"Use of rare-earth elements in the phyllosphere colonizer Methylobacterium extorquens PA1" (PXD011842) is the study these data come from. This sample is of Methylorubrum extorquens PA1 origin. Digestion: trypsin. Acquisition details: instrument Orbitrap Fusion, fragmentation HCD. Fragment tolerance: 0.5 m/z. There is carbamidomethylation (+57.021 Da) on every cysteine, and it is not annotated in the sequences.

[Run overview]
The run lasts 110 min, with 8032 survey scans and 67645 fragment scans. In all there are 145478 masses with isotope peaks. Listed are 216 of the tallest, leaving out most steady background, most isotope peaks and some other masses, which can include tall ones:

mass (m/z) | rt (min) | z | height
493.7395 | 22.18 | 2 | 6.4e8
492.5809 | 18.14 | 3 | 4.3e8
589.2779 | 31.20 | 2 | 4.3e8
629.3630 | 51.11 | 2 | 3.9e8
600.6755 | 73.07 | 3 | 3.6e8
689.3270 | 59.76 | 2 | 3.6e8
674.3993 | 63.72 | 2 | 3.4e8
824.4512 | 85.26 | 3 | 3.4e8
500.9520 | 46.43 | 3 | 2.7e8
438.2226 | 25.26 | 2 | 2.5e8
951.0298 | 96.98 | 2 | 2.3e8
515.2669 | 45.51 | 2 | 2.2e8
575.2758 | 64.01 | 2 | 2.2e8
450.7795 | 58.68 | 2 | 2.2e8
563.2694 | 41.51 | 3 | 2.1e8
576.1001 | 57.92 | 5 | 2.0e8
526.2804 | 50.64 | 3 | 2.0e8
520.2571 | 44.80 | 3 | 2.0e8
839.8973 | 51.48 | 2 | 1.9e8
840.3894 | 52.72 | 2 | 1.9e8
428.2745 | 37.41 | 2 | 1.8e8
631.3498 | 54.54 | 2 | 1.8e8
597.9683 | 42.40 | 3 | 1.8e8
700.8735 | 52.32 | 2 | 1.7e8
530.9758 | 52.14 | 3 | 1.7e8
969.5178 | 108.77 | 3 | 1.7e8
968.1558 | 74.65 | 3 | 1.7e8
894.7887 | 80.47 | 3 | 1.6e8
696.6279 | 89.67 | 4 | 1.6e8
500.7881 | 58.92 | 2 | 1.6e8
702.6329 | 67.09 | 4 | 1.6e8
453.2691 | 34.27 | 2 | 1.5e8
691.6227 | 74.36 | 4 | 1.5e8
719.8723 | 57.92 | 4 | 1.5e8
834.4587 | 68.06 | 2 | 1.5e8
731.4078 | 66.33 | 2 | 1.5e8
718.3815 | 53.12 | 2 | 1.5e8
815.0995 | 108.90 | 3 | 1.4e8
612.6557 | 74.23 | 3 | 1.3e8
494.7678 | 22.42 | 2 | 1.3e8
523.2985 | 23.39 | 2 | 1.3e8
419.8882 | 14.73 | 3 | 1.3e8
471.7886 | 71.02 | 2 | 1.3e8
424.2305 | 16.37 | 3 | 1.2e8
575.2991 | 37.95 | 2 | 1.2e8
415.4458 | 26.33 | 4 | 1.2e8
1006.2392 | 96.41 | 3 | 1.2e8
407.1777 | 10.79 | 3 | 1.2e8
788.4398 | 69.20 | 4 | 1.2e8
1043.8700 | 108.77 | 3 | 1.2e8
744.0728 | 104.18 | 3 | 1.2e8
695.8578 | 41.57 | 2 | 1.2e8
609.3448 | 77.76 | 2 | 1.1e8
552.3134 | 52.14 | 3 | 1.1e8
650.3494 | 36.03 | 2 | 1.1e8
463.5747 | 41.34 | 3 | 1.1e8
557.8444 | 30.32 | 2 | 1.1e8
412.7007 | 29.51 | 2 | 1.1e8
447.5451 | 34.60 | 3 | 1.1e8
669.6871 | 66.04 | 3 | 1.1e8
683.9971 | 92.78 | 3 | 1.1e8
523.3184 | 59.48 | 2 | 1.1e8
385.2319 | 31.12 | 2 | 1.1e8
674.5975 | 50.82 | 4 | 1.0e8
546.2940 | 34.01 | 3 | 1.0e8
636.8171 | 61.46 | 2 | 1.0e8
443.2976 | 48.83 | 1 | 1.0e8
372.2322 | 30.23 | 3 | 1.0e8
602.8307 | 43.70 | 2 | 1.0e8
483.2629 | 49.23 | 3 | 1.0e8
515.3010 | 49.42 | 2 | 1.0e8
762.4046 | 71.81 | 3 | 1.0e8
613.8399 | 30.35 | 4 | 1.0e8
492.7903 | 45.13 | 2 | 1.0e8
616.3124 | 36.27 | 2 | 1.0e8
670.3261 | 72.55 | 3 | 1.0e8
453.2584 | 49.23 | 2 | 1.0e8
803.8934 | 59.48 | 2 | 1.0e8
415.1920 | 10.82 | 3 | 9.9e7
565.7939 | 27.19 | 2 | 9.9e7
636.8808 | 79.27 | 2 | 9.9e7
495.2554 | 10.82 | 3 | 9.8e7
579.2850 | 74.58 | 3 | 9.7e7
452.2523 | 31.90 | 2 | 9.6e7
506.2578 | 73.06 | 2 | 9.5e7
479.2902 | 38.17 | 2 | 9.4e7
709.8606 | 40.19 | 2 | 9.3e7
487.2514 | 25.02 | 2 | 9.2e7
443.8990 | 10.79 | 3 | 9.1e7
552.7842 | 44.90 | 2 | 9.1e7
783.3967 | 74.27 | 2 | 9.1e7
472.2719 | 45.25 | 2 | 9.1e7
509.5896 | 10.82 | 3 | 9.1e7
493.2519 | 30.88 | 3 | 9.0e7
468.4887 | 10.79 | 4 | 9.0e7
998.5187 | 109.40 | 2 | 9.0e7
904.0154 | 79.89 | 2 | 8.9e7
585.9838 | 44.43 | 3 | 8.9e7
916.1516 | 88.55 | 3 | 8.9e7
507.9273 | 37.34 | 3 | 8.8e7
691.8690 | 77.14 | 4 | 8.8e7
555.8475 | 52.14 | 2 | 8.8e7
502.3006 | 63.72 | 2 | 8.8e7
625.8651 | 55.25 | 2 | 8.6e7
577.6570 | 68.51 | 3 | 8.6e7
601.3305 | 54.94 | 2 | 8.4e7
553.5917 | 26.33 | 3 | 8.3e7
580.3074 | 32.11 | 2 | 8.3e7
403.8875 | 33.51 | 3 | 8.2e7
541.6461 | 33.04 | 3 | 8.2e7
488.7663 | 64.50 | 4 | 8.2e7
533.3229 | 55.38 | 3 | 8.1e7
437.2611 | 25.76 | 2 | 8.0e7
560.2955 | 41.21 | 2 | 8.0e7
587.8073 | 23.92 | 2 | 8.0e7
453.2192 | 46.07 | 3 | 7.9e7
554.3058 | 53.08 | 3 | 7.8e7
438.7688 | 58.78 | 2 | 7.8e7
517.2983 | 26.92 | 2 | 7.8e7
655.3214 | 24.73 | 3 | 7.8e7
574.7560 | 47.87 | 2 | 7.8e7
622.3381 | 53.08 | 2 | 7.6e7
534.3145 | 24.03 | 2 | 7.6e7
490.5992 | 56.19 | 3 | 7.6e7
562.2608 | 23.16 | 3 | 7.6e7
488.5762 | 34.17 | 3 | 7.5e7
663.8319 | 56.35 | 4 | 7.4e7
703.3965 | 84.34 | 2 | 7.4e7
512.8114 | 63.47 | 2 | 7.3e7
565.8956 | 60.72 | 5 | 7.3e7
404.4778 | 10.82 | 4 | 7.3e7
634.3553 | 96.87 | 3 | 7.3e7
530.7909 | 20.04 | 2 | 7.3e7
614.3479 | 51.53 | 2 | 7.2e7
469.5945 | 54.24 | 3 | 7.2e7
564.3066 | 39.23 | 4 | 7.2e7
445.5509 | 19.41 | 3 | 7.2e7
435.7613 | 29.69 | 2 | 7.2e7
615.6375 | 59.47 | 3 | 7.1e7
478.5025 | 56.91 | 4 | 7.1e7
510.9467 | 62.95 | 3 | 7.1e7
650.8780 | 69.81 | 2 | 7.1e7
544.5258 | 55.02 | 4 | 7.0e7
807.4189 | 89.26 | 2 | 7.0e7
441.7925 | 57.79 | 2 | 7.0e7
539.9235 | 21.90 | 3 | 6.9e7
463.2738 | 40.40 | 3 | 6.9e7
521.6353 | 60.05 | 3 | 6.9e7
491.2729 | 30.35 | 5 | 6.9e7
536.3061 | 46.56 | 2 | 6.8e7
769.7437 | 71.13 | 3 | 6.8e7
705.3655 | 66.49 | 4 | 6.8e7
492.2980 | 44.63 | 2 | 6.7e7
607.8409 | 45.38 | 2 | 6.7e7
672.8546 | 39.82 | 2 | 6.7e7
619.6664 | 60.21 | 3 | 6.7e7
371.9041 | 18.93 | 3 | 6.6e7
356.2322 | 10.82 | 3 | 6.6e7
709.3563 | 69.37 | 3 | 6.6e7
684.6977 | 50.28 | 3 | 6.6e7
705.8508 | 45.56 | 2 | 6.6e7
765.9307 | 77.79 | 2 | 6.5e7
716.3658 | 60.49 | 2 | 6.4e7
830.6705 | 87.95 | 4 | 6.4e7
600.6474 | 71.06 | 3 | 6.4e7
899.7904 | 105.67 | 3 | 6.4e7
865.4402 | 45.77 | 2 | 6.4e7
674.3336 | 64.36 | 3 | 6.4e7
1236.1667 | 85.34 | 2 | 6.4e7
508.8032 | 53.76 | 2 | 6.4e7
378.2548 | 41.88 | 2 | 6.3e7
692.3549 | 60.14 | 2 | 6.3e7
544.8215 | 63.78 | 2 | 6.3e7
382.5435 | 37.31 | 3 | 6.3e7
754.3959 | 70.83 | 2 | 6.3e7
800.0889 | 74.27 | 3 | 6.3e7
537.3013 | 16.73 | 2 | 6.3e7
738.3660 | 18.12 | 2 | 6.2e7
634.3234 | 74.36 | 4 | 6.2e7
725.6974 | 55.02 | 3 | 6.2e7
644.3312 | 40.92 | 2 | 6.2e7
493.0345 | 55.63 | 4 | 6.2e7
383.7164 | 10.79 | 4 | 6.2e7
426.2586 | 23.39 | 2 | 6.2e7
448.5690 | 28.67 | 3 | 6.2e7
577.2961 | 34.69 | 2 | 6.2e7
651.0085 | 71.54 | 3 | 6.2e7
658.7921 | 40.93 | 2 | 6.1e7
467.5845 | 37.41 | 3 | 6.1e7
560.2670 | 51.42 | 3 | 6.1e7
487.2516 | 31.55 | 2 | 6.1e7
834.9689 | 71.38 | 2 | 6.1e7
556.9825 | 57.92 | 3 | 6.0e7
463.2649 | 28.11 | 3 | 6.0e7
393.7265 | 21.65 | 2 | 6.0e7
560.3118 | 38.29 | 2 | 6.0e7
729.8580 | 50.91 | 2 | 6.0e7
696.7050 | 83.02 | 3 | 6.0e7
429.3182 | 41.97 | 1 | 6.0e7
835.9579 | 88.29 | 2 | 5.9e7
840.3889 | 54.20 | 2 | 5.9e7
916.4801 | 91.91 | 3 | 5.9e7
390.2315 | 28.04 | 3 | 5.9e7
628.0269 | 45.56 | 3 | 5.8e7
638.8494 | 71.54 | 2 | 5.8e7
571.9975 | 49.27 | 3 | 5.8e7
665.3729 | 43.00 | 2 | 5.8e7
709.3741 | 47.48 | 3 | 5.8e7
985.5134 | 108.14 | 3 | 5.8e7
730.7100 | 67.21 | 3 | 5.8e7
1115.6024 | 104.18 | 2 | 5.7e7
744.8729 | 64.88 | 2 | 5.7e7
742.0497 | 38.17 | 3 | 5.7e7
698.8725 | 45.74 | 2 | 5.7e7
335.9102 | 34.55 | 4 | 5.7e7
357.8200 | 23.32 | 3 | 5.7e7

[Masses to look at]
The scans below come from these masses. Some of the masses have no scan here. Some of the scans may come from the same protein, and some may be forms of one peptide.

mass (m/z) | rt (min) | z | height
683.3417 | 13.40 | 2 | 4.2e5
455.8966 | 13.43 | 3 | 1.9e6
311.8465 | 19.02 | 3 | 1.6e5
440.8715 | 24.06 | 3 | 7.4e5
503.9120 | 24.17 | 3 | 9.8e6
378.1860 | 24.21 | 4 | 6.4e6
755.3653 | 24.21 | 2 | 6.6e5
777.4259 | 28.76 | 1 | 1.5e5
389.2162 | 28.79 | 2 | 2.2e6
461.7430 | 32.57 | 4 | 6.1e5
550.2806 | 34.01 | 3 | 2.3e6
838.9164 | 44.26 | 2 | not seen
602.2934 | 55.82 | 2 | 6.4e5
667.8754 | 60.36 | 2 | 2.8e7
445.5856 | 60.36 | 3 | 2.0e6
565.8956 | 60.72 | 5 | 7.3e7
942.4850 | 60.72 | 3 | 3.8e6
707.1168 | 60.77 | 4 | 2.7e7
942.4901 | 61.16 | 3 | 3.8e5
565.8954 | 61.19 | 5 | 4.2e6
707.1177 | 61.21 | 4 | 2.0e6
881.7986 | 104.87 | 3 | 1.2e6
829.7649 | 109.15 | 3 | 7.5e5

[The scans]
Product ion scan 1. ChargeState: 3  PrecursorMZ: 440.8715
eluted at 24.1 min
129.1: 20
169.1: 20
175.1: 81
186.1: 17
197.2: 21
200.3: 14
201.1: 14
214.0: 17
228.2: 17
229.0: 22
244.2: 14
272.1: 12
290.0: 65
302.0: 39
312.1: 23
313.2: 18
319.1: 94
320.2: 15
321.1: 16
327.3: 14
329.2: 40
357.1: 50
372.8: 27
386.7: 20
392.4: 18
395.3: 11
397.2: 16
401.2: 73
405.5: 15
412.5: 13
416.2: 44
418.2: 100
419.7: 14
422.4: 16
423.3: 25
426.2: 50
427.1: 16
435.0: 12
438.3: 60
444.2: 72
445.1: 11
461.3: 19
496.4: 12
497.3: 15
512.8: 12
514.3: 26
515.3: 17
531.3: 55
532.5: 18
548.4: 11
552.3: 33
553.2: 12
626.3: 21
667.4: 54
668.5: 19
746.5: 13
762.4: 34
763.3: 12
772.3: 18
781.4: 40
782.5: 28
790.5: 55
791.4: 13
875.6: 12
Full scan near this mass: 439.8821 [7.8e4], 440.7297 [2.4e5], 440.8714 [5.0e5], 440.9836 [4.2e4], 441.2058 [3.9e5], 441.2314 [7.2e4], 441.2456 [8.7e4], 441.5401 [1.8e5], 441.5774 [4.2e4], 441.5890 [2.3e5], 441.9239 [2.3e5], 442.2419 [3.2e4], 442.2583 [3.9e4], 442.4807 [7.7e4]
Assigned peaks: none made
First choice: not identified

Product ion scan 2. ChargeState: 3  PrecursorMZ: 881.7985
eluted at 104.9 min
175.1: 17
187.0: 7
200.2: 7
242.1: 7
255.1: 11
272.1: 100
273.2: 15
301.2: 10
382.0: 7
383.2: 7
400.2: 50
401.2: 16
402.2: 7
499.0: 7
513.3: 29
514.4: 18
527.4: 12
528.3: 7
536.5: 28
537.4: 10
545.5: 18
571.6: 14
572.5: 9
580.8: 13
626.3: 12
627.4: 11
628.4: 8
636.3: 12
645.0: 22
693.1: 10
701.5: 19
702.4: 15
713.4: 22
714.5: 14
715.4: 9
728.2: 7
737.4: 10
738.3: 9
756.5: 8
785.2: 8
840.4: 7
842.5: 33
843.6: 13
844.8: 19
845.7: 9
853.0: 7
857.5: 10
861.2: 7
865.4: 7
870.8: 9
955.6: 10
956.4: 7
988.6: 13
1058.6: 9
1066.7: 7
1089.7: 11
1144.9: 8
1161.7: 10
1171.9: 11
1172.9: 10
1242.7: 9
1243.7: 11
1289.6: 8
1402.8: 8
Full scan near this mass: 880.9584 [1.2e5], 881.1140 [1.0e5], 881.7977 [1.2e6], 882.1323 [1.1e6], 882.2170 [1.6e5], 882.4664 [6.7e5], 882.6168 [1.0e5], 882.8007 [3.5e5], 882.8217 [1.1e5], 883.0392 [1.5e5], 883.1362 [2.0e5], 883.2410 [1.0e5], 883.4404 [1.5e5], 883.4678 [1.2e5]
Assigned peaks: 175.1 (y1), 255.1 (y2-NH3), 272.1 (y2), 383.2 (y3-NH3), 400.2 (y3), 401.2 (y3 13C), 513.3 (y4), 545.5 (b9++), 580.8 (b10++), 626.3 (y5), 645.0 (b11++), 701.5 (b12++), 713.4 (y6), 737.4 (b13++), 756.5 (b6), 840.4 (b7-NH3), 842.5 (y7), 843.6 (y7 13C), 844.8 (b15++), 857.5 (b7), 955.6 (y8), 988.6 (b8), 1089.7 (b9), 1242.7 (y11)
First choice: RLQTQETMTAQIADTIESILQPR - high, 99%
Protein: GTP cyclohydrolase 1 (folE, Q84FV8, Methylorubrum extorquens)

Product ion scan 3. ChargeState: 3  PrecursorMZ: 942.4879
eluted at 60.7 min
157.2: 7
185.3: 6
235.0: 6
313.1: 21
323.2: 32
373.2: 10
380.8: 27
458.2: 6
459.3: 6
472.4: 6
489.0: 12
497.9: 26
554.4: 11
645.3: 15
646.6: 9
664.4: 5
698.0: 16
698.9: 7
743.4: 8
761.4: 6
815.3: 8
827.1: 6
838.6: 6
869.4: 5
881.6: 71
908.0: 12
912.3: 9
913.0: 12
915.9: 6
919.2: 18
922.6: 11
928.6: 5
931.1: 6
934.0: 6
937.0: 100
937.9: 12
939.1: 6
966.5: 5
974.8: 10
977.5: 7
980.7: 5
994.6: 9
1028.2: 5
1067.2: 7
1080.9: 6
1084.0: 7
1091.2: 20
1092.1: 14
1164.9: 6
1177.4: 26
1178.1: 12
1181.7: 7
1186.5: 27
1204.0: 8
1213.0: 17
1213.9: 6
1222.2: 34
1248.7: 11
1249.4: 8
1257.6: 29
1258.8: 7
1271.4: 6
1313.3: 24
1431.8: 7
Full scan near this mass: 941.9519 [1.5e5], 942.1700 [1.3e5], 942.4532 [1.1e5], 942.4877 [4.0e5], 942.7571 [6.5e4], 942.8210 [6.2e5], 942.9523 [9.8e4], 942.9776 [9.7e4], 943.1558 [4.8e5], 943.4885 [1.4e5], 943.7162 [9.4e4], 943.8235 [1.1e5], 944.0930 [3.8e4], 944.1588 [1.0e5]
Assigned peaks: 185.3 (b2), 313.1 (b3), 323.2 (y5++), 380.8 (y6++ or b8++), 497.9 (y8++), 554.4 (y9++), 645.3 (y5), 698.0 (y12++), 743.4 (b8-NH3 or y6-NH3), 838.6 (y23+++), 908.0 (b18-NH3++ or b18-H2O++), 919.2 (y25+++), 977.5 (y8-NH3), 994.6 (y8), 1084.0 (y19++), 1091.2 (b21++), 1186.5 (y21++), 1257.6 (y23++), 1431.8 (b14)
First choice: ALQAAGFTVTSIRDVTSIPHN[Deamidated]GCRPR - fairly high, 90%
Protein: Small ribosomal subunit protein uS11 (rpsK, A9W4R7, Methylorubrum extorquens)

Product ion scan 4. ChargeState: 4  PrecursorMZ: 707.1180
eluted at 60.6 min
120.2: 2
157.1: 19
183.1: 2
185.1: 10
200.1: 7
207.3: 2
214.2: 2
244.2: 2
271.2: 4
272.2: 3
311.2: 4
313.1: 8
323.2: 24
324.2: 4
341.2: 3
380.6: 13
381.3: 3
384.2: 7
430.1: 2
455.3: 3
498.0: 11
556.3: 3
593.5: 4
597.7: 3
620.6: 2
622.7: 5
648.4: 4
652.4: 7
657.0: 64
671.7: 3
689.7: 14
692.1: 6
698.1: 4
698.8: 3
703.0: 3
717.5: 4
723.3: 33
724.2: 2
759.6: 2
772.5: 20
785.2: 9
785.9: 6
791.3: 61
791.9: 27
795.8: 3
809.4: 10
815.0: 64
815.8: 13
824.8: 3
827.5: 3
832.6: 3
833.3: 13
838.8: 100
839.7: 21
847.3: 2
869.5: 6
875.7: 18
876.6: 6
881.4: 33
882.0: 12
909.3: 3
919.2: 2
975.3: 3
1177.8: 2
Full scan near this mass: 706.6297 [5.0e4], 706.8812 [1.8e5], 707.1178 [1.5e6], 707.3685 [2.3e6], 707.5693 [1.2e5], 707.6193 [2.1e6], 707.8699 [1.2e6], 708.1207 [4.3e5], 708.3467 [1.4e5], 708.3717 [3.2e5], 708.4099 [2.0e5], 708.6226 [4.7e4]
The same neutral mass as scan 3, at another charge and at about the same time. The peaks in common include scan 3's b2, b3, y5++ and y23+++.
Assigned peaks: 120.2 (imm. F), 157.1 (a2 or y1-H2O), 185.1 (b2), 313.1 (b3), 323.2 (y5++), 380.6 (y6++ or b8++), 384.2 (b4), 455.3 (b5), 498.0 (y8++ or y13-H2O+++), 597.7 (y10++), 648.4 (y11++), 689.7 (y18+++ or b20+++), 723.3 (y19+++), 772.5 (y20+++), 785.2 (y21-H2O+++), 791.3 (y21+++), 815.0 (y22+++), 833.3 (y14++), 838.8 (y23+++), 881.4 (y24+++)
First choice: ALQAAGFTVTSIRDVTSIPHN[Deamidated]GCRPR - fairly high, 95%
Protein: Small ribosomal subunit protein uS11 (rpsK, A9W4R7, Methylorubrum extorquens)

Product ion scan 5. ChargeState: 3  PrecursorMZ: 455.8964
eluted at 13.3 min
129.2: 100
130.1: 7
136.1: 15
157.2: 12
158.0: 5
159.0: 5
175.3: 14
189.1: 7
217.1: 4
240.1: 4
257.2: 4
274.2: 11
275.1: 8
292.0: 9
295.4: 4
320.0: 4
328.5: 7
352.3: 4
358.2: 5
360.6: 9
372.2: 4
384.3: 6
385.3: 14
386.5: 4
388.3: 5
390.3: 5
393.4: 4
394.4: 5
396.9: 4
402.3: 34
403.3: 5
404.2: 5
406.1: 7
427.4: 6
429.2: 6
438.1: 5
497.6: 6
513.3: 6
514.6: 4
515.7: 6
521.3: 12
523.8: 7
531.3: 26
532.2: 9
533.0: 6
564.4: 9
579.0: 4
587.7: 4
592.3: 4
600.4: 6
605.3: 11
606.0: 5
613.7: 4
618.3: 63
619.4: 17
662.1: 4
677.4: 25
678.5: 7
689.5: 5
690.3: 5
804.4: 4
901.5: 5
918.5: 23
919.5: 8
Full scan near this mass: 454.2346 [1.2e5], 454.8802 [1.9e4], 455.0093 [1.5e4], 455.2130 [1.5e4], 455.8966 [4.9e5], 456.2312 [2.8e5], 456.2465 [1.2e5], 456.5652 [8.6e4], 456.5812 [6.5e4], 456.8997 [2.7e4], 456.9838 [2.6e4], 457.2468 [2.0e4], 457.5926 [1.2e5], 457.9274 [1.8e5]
Assigned peaks: 129.2 (a2), 136.1 (imm. Y), 157.2 (b2), 175.3 (y1), 274.2 (y2), 384.3 (y3-H2O), 385.3 (y3-NH3), 402.3 (y3), 403.3 (y3 13C), 513.3 (y4-H2O), 523.8 (y9++), 531.3 (y4), 532.2 (y4 13C), 600.4 (y5-H2O), 605.3 (y10++), 618.3 (y5), 619.4 (y5 13C), 677.4 (b6), 678.5 (b6 13C), 689.5 (y6), 804.4 (y7), 918.5 (y8), 919.5 (y8 13C)
First choice: GVYKNDASEQVR - high, 99%
Protein: GTP cyclohydrolase 1 (folE, Q84FV8, Methylorubrum extorquens)

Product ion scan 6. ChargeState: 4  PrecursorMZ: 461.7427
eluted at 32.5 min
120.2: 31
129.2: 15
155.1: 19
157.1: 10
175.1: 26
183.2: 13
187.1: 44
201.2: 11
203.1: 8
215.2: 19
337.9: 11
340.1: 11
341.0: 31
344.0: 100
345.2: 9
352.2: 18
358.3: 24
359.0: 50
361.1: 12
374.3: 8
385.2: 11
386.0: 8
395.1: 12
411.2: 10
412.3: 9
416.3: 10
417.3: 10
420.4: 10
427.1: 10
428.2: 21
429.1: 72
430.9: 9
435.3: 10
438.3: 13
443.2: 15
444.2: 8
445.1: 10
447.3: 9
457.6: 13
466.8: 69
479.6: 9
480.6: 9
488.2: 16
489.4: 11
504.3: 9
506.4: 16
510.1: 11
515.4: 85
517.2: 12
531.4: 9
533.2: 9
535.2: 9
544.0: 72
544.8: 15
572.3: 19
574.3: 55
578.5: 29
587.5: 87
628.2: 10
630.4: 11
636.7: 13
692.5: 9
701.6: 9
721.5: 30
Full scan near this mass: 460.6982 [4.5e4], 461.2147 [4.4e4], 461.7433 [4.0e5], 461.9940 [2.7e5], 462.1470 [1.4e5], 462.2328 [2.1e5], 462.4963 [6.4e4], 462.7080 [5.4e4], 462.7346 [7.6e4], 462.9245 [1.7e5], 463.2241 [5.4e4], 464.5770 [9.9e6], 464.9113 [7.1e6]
Assigned peaks: 157.1 (y1-H2O), 175.1 (y1), 187.1 (a2), 215.2 (b2), 344.0 (y10+++ or b3), 443.2 (b4), 466.8 (y9++), 515.4 (y10++), 544.0 (y11++), 572.3 (b5), 587.5 (y12++), 701.6 (y14++)
First choice: TLEVEVSGPGSGRESALR - high, 99%
Protein: Small ribosomal subunit protein uS11 (rpsK, A9W4R7, Methylorubrum extorquens)

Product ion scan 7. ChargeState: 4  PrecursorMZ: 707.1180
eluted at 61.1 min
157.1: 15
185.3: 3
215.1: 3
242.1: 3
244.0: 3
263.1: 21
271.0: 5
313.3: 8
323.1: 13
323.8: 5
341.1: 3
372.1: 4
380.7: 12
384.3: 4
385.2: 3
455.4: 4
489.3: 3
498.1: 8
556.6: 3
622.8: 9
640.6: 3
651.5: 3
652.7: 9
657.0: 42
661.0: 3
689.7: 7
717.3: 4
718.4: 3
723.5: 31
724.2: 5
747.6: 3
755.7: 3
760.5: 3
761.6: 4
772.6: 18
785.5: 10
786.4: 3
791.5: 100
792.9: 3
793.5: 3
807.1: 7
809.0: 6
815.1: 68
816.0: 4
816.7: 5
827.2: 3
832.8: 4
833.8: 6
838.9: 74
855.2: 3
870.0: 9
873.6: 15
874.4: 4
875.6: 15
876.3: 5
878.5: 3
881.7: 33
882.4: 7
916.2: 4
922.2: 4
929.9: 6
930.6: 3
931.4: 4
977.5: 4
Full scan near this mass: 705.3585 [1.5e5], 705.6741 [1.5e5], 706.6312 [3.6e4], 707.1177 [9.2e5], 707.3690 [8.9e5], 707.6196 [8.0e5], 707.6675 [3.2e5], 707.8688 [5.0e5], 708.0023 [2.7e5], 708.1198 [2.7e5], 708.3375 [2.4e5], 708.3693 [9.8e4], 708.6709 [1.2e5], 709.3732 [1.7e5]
Same precursor as scan 4 and at about the same time. Shared peaks include scan 4's b3, b4, b5, y5++, y19+++, y21+++, y22+++ and y23+++.
Assigned peaks: 157.1 (a2 or y1-H2O), 185.3 (b2), 313.3 (b3), 323.1 (y5++), 380.7 (y6++ or b8++), 384.3 (b4), 455.4 (b5), 622.8 (y16+++), 723.5 (y19+++), 791.5 (y21+++), 815.1 (y22+++), 816.7 (b16++), 838.9 (y23+++), 977.5 (y8-NH3)
First choice: ALQAAGFTVTSIRDVTSIPHN[Deamidated]GCRPR - fairly high, 90%
Protein: Small ribosomal subunit protein uS11 (rpsK, A9W4R7, Methylorubrum extorquens)

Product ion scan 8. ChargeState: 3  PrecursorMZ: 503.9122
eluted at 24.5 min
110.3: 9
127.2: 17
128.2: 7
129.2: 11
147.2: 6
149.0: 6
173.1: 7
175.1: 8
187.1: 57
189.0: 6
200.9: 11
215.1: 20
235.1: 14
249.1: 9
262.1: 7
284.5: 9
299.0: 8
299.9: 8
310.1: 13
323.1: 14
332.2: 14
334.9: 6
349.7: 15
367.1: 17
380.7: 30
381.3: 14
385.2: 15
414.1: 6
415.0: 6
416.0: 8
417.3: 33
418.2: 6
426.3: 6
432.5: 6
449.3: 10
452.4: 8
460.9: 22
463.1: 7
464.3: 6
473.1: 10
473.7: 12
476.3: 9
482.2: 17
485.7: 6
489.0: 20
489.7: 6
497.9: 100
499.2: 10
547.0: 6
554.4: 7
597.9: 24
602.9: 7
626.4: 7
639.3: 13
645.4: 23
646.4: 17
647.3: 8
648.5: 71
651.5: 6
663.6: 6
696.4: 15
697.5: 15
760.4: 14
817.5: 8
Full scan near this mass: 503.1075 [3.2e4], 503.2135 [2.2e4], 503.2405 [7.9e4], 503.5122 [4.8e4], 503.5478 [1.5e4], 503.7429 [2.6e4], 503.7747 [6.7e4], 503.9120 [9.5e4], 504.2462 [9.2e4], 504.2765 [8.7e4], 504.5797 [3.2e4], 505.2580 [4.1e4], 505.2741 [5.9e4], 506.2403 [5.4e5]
Compared with scan 3, this peptide measures about 1315.73 Da lighter. Shared peaks include that scan's y5, y8++ and y9++.
Assigned peaks: 110.3 (imm. H), 175.1 (y1), 187.1 (a2), 215.1 (b2), 380.7 (y6++), 385.2 (b4-H2O), 449.3 (y7++), 497.9 (y8++), 554.4 (y9++), 597.9 (y10++), 645.4 (y5), 648.5 (y11++), 760.4 (y6)
First choice: DVTSIPHN[Deamidated]GCRPR - high, 98%
Protein: Small ribosomal subunit protein uS11 (rpsK, A9W4R7, Methylorubrum extorquens)

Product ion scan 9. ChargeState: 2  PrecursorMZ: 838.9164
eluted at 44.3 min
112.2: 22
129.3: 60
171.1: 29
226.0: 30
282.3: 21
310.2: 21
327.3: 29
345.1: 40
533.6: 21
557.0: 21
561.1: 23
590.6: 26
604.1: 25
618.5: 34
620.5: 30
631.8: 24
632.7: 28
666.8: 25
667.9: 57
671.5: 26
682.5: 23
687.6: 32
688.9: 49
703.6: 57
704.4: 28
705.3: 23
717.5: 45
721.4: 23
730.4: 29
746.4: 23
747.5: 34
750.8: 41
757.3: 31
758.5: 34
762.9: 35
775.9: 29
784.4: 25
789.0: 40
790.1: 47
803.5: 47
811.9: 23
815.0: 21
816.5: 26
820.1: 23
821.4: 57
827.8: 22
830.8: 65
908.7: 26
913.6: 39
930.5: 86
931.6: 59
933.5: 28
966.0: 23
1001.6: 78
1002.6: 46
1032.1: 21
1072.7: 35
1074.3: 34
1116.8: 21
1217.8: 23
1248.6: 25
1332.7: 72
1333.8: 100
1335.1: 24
Assigned peaks: 129.3 (a1), 327.3 (b3-H2O), 618.5 (y12++), 703.6 (y7), 704.4 (y7 13C), 717.5 (y14++), 730.4 (b7-NH3), 747.5 (b7), 784.4 (y8-H2O), 930.5 (y9), 931.6 (y9 13C), 1001.6 (y10), 1002.6 (y10 13C), 1072.7 (y11), 1116.8 (b11), 1217.8 (y12-H2O or a12), 1332.7 (y13)
First choice: [Formyl]-KSTPYAAQVAAEDAAR - low, 40% / K[Formyl]STPYAAQVAAEDAAR - very low, 25% / KS[Formyl]TPYAAQVAAEDAAR - very low, 20%
Positional isomers that this scan does not fully resolve.
Protein: Small ribosomal subunit protein uS11 (rpsK, A9W4R7, Methylorubrum extorquens)

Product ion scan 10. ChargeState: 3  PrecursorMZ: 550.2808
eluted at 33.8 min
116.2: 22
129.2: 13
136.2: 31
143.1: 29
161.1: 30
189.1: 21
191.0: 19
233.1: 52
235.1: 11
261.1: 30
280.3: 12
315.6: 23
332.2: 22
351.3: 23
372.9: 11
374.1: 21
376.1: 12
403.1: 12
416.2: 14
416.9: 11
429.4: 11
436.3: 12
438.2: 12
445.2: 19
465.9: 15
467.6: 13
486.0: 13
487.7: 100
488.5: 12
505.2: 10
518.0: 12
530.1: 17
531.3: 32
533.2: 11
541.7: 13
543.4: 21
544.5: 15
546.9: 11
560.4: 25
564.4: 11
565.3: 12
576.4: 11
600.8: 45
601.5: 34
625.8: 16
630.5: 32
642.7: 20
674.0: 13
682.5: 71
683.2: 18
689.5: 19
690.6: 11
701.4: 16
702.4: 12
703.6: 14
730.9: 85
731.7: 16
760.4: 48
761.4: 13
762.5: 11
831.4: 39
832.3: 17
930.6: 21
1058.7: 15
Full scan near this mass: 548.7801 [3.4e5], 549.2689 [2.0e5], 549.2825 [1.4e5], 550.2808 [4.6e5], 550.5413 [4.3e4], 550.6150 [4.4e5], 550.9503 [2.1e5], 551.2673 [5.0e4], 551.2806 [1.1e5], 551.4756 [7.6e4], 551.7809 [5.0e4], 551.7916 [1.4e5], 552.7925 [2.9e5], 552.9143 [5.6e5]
Assigned peaks: 136.2 (imm. Y), 161.1 (a2), 189.1 (b2), 374.1 (y3), 416.2 (y8++), 436.3 (b9-H2O++), 445.2 (y4), 465.9 (y9++), 487.7 (y14+++), 530.1 (y10++), 560.4 (y5), 565.3 (y11++), 600.8 (y12++), 682.5 (y13++), 730.9 (y14++), 760.4 (y7), 761.4 (y7 13C), 831.4 (y8), 832.3 (y8 13C), 930.6 (y9)
First choice: STPYAAQVAAEDAARK - high, 99%
Protein: Small ribosomal subunit protein uS11 (rpsK, A9W4R7, Methylorubrum extorquens)

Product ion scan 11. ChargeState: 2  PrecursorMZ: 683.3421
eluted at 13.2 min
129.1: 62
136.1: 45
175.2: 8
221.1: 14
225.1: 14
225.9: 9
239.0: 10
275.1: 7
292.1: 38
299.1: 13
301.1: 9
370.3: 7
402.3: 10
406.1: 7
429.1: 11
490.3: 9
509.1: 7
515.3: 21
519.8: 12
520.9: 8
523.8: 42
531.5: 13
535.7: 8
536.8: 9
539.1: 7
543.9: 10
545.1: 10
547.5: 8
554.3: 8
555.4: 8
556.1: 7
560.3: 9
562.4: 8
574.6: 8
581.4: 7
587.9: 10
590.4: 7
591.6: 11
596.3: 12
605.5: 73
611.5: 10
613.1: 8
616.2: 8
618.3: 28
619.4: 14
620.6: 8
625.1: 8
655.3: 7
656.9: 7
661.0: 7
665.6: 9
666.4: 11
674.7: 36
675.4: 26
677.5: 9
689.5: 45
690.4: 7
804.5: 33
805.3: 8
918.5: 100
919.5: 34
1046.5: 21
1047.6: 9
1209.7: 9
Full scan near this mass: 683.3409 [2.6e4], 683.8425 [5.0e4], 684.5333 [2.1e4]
Same neutral mass as scan 5, in a different charge state and at about the same time. Shared peaks include scan 5's y1, y3, y5, y6, y7, y8, y9++ and y10++.
Assigned peaks: 129.1 (a2), 136.1 (imm. Y), 175.2 (y1), 292.1 (a3), 402.3 (y3), 523.8 (y9++), 562.4 (b5), 605.5 (y10++), 618.3 (y5), 619.4 (y5 13C), 674.7 (prec-H2O++), 689.5 (y6), 690.4 (y6 13C), 804.5 (y7), 805.3 (y7 13C), 918.5 (y8), 919.5 (y8 13C), 1046.5 (y9), 1047.6 (y9 13C), 1209.7 (y10)
First choice: GVYKNDASEQVR - high, 99%
Protein: GTP cyclohydrolase 1 (folE, Q84FV8, Methylorubrum extorquens)

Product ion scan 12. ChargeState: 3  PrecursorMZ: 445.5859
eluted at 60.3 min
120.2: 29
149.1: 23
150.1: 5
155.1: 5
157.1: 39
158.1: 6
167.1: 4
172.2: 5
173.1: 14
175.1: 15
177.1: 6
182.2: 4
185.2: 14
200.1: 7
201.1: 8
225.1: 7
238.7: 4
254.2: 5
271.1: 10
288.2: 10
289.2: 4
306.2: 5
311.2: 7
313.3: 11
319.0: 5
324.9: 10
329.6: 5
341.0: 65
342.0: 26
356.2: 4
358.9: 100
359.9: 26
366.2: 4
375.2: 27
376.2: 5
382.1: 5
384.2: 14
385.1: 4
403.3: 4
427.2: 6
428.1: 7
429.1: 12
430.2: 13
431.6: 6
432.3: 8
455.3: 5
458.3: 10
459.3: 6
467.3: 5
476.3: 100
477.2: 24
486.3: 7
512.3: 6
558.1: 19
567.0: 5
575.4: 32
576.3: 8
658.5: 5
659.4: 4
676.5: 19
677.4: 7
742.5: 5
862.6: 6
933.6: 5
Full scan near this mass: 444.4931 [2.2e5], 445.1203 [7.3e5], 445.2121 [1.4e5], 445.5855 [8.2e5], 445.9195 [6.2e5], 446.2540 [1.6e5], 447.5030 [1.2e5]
Relative to scan 4, the neutral mass is about 1490.71 Da lighter. Shared peaks include scan 4's b2, b3, b4 and b5.
Assigned peaks: 120.2 (imm. F), 157.1 (y1-H2O or a2), 175.1 (y1), 185.2 (b2), 238.7 (y4++), 271.1 (y2-NH3), 288.2 (y2), 313.3 (b3), 356.2 (a4), 366.2 (b4-H2O), 375.2 (y3), 376.2 (y3 13C), 384.2 (b4), 385.1 (b4 13C), 427.2 (a5), 430.2 (b9++), 455.3 (b5), 458.3 (y4-H2O), 476.3 (y4), 477.2 (y4 13C), 512.3 (b6), 575.4 (y5), 576.3 (y5 13C), 676.5 (y6), 677.4 (y6 13C), 933.6 (y9-H2O)
First choice: ALQAAGFTVTSIR - high, 99%
Protein: Small ribosomal subunit protein uS11 (rpsK, A9W4R7, Methylorubrum extorquens)

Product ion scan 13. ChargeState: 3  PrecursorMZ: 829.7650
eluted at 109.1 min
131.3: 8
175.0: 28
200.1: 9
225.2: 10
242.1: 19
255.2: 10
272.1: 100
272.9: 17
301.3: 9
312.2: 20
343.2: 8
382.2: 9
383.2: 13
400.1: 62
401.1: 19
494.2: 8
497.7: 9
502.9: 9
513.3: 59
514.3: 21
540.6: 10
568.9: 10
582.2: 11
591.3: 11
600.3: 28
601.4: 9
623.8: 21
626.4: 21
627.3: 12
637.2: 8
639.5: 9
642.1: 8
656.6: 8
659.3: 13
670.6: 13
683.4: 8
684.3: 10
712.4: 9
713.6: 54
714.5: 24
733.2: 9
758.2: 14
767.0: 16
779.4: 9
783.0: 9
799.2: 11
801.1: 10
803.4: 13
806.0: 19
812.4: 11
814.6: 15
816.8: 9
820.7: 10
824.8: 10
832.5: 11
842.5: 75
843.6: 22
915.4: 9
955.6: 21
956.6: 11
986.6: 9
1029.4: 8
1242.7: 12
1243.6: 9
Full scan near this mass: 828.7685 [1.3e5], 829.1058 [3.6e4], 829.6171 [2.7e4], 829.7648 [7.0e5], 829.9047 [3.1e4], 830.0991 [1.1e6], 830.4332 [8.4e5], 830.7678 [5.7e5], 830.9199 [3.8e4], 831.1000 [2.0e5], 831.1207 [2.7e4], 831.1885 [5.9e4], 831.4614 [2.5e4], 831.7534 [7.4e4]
Relative to scan 2, the neutral mass is about 156.10 Da lighter. Shared peaks include that scan's y2, y3, y4, y5, y6, y7, y8 and y11. Moved by the same mass, divided by the ion's charge: that scan's b6 to 600.3 (b5 here), b8 to 832.5 (b7 here), b15++ to 767.0 (b14++ here).
Assigned peaks: 175.0 (y1), 225.2 (b2-NH3), 242.1 (b2), 255.2 (y2-NH3), 272.1 (y2), 343.2 (b3), 382.2 (y3-H2O), 383.2 (y3-NH3), 400.1 (y3), 401.1 (y3 13C), 513.3 (y4), 514.3 (y4 13C), 600.3 (b5), 601.4 (b5 13C), 626.4 (y5), 683.4 (b6-H2O), 684.3 (b6-NH3), 713.6 (y6), 714.5 (y6 13C), 767.0 (b14++), 832.5 (b7), 842.5 (y7), 843.6 (y7 13C), 915.4 (b8-H2O), 955.6 (y8), 956.6 (y8 13C), 986.6 (b9-H2O), 1242.7 (y11), 1243.6 (y11 13C)
First choice: LQTQETMTAQIADTIESILQPR - high, 99%
Protein: GTP cyclohydrolase 1 (folE, Q84FV8, Methylorubrum extorquens)

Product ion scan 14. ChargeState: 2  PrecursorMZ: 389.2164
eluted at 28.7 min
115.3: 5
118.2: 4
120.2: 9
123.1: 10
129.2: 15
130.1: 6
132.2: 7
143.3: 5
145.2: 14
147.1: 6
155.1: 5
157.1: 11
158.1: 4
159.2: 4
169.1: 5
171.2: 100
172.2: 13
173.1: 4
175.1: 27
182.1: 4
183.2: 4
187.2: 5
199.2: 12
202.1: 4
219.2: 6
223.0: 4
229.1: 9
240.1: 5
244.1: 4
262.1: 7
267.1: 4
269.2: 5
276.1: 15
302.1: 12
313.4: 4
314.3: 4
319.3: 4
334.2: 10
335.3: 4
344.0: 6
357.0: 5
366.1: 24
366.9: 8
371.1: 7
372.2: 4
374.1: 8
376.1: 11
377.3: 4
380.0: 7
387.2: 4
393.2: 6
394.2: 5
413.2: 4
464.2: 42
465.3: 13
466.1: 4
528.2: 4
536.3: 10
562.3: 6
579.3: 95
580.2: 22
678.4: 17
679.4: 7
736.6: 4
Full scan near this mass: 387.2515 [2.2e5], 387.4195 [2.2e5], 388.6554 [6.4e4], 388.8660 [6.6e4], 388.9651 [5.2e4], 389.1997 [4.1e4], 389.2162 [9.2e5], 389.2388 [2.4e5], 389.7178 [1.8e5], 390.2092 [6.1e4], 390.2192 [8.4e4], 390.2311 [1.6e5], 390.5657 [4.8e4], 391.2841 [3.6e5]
Assigned peaks: 120.2 (imm. F), 157.1 (y1-H2O), 171.2 (a2), 175.1 (y1), 199.2 (b2), 229.1 (y2-NH3), 376.1 (y3-NH3), 377.3 (y3-NH3 13C), 393.2 (y3), 464.2 (y4), 465.3 (y4 13C), 562.3 (y5-NH3), 579.3 (y5), 580.2 (y5 13C), 678.4 (y6), 679.4 (y6 13C)
First choice: VVDAFAR - fairly high, 90%
Protein: GTP cyclohydrolase 1 (folE, Q84FV8, Methylorubrum extorquens)

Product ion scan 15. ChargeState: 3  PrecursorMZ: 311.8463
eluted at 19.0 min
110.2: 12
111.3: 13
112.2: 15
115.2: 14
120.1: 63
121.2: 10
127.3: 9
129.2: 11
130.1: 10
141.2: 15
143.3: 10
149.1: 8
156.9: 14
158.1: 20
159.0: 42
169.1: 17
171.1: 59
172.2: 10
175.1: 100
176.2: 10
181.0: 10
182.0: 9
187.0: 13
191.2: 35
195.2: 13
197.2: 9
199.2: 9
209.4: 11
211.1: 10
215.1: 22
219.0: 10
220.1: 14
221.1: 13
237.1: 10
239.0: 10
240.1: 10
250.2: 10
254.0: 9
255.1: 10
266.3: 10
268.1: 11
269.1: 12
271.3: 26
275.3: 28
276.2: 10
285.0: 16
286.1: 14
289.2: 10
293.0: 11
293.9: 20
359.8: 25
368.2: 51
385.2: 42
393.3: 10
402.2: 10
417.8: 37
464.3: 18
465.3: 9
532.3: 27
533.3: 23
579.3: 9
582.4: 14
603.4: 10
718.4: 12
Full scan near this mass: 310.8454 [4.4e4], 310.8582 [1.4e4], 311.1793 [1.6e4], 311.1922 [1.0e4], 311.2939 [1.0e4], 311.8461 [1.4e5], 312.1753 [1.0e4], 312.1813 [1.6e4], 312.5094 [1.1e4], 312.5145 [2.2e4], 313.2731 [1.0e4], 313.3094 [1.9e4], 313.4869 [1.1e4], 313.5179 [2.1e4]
Assigned peaks: 120.1 (imm. F), 171.1 (a2), 175.1 (y1), 199.2 (b2), 275.3 (y4++), 368.2 (y6++), 385.2 (b4), 402.2 (y3), 417.8 (y7++), 532.3 (b5), 603.4 (b6)
First choice: VVDAFARR - fairly high, 95%
Protein: GTP cyclohydrolase 1 (folE, Q84FV8, Methylorubrum extorquens)

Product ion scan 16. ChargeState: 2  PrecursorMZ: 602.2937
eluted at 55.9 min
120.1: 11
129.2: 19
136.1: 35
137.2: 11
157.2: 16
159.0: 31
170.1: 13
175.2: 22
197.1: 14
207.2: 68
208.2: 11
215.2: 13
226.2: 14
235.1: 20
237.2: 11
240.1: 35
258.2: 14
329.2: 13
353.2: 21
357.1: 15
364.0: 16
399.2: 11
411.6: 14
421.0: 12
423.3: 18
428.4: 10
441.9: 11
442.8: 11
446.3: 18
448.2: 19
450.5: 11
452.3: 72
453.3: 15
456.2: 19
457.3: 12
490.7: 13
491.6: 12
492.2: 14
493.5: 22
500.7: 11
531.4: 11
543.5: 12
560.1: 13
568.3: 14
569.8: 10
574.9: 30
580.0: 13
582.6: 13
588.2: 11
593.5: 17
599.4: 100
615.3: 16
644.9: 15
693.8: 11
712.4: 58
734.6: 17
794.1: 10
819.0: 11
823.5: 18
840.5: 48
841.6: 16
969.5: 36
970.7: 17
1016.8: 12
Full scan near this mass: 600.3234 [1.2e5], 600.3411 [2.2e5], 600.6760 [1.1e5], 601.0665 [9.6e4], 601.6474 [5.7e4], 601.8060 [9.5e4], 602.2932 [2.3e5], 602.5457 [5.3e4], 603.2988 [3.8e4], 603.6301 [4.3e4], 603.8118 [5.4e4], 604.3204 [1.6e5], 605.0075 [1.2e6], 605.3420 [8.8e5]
Assigned peaks: 120.1 (imm. F), 136.1 (imm. Y), 157.2 (y1-H2O), 175.2 (y1), 207.2 (a2), 235.1 (b2), 421.0 (y7++), 452.3 (y4), 453.3 (y4 13C), 492.2 (b4), 593.5 (prec-H2O++), 599.4 (y5), 712.4 (y6), 840.5 (y7), 841.6 (y7 13C), 969.5 (y8), 970.7 (y8 13C)
First choice: AYEQIFGGYR - high, 99%
Protein: GTP cyclohydrolase 1 (folE, Q84FV8, Methylorubrum extorquens)

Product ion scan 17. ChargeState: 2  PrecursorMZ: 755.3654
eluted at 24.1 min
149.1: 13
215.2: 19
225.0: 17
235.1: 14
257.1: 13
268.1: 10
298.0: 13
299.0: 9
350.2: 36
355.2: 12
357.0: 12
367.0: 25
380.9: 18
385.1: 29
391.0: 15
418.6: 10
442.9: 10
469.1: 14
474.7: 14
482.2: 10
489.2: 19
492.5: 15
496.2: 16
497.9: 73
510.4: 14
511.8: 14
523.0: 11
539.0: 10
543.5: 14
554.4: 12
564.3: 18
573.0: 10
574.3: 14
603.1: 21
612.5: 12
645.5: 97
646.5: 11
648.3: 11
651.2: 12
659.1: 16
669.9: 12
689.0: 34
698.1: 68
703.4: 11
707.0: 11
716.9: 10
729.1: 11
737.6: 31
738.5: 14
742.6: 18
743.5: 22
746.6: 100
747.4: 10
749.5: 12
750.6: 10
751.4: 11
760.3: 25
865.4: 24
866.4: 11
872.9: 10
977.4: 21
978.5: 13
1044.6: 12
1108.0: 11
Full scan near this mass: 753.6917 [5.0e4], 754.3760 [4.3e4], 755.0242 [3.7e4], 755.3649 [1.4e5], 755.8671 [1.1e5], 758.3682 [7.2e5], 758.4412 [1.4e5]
Same neutral mass as scan 8, at another charge and at about the same time. Recurring here: that scan's b2, y5, y6, y6++, y8++ and y9++.
Assigned peaks: 215.2 (b2), 380.9 (y6++), 385.1 (b4-H2O), 497.9 (y8++), 554.4 (y9++), 645.5 (y5), 646.5 (y5 13C), 689.0 (y12-H2O++), 698.1 (y12++), 746.6 (prec-H2O++), 760.3 (y6), 865.4 (b8), 866.4 (b8 13C)
First choice: DVTSIPHN[Deamidated]GCRPR - high, 98%
Protein: Small ribosomal subunit protein uS11 (rpsK, A9W4R7, Methylorubrum extorquens)

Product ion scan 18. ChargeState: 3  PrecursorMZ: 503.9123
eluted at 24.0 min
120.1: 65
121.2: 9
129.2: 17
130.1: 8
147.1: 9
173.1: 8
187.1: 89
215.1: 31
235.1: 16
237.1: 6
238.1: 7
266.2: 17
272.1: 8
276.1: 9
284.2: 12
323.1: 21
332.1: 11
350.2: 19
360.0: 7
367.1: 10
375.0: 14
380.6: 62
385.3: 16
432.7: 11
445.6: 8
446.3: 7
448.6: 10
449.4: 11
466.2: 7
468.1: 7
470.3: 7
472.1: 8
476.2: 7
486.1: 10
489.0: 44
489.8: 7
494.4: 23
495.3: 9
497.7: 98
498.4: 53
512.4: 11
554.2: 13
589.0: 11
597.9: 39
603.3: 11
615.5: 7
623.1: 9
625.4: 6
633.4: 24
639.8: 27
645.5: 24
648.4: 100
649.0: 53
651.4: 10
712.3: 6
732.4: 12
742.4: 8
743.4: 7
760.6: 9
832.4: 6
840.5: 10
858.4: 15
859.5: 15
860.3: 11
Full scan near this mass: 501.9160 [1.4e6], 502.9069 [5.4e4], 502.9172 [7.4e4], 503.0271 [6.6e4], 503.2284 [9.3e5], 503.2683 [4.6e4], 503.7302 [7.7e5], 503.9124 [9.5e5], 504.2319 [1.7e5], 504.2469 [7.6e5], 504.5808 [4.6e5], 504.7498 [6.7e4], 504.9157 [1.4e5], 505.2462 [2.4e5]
The same precursor as scan 8 and at about the same time. Shared peaks include that scan's b2, y5, y6++, y7++, y8++, y9++, y10++ and y11++.
Assigned peaks: 187.1 (a2), 215.1 (b2), 272.1 (y2), 323.1 (y5++), 380.6 (y6++), 449.4 (y7++), 497.7 (y8++), 554.2 (y9++), 597.9 (y10++), 645.5 (y5), 648.4 (y11++)
First choice: DVTSIPHN[Deamidated]GCRPR - high, 98%
Protein: Small ribosomal subunit protein uS11 (rpsK, A9W4R7, Methylorubrum extorquens)

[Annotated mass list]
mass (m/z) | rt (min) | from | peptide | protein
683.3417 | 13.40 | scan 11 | GVYKNDASEQVR | folE
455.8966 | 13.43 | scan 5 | GVYKNDASEQVR | folE
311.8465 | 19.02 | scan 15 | VVDAFARR | folE
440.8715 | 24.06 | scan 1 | not assigned | -
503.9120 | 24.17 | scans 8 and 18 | DVTSIPHN[Deamidated]GCRPR | rpsK
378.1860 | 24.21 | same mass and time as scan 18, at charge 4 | DVTSIPHN[Deamidated]GCRPR | rpsK
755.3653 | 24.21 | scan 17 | DVTSIPHN[Deamidated]GCRPR | rpsK
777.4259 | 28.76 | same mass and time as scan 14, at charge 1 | VVDAFAR | folE
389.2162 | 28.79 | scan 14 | VVDAFAR | folE
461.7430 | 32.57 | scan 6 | TLEVEVSGPGSGRESALR | rpsK
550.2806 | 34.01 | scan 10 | STPYAAQVAAEDAARK | rpsK
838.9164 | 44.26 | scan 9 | [Formyl]-KSTPYAAQVAAEDAAR (site uncertain) | rpsK
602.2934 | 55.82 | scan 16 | AYEQIFGGYR | folE
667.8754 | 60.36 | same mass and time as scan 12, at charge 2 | ALQAAGFTVTSIR | rpsK
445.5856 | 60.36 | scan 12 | ALQAAGFTVTSIR | rpsK
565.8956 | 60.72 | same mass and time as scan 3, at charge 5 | ALQAAGFTVTSIRDVTSIPHN[Deamidated]GCRPR | rpsK
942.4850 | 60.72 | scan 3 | ALQAAGFTVTSIRDVTSIPHN[Deamidated]GCRPR | rpsK
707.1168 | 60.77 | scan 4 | ALQAAGFTVTSIRDVTSIPHN[Deamidated]GCRPR | rpsK
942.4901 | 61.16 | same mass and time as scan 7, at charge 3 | ALQAAGFTVTSIRDVTSIPHN[Deamidated]GCRPR | rpsK
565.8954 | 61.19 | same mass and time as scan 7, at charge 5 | ALQAAGFTVTSIRDVTSIPHN[Deamidated]GCRPR | rpsK
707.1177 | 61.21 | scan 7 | ALQAAGFTVTSIRDVTSIPHN[Deamidated]GCRPR | rpsK
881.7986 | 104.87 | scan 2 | RLQTQETMTAQIADTIESILQPR | folE
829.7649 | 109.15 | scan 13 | LQTQETMTAQIADTIESILQPR | folE

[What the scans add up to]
- Scans 2, 5, 11, 13, 14, 15 and 16: 6 peptides of GTP cyclohydrolase 1 (folE, Q84FV8, Methylorubrum extorquens). These scans cover residues 116-125, 187-216 and 248-259 of its 269 residues.
- Scans 3, 4, 6, 7, 8, 9, 10, 12, 17 and 18: 6 peptides of Small ribosomal subunit protein uS11 (rpsK, A9W4R7, Methylorubrum extorquens). These scans cover residues 57-73 and 81-124 of its 129 residues.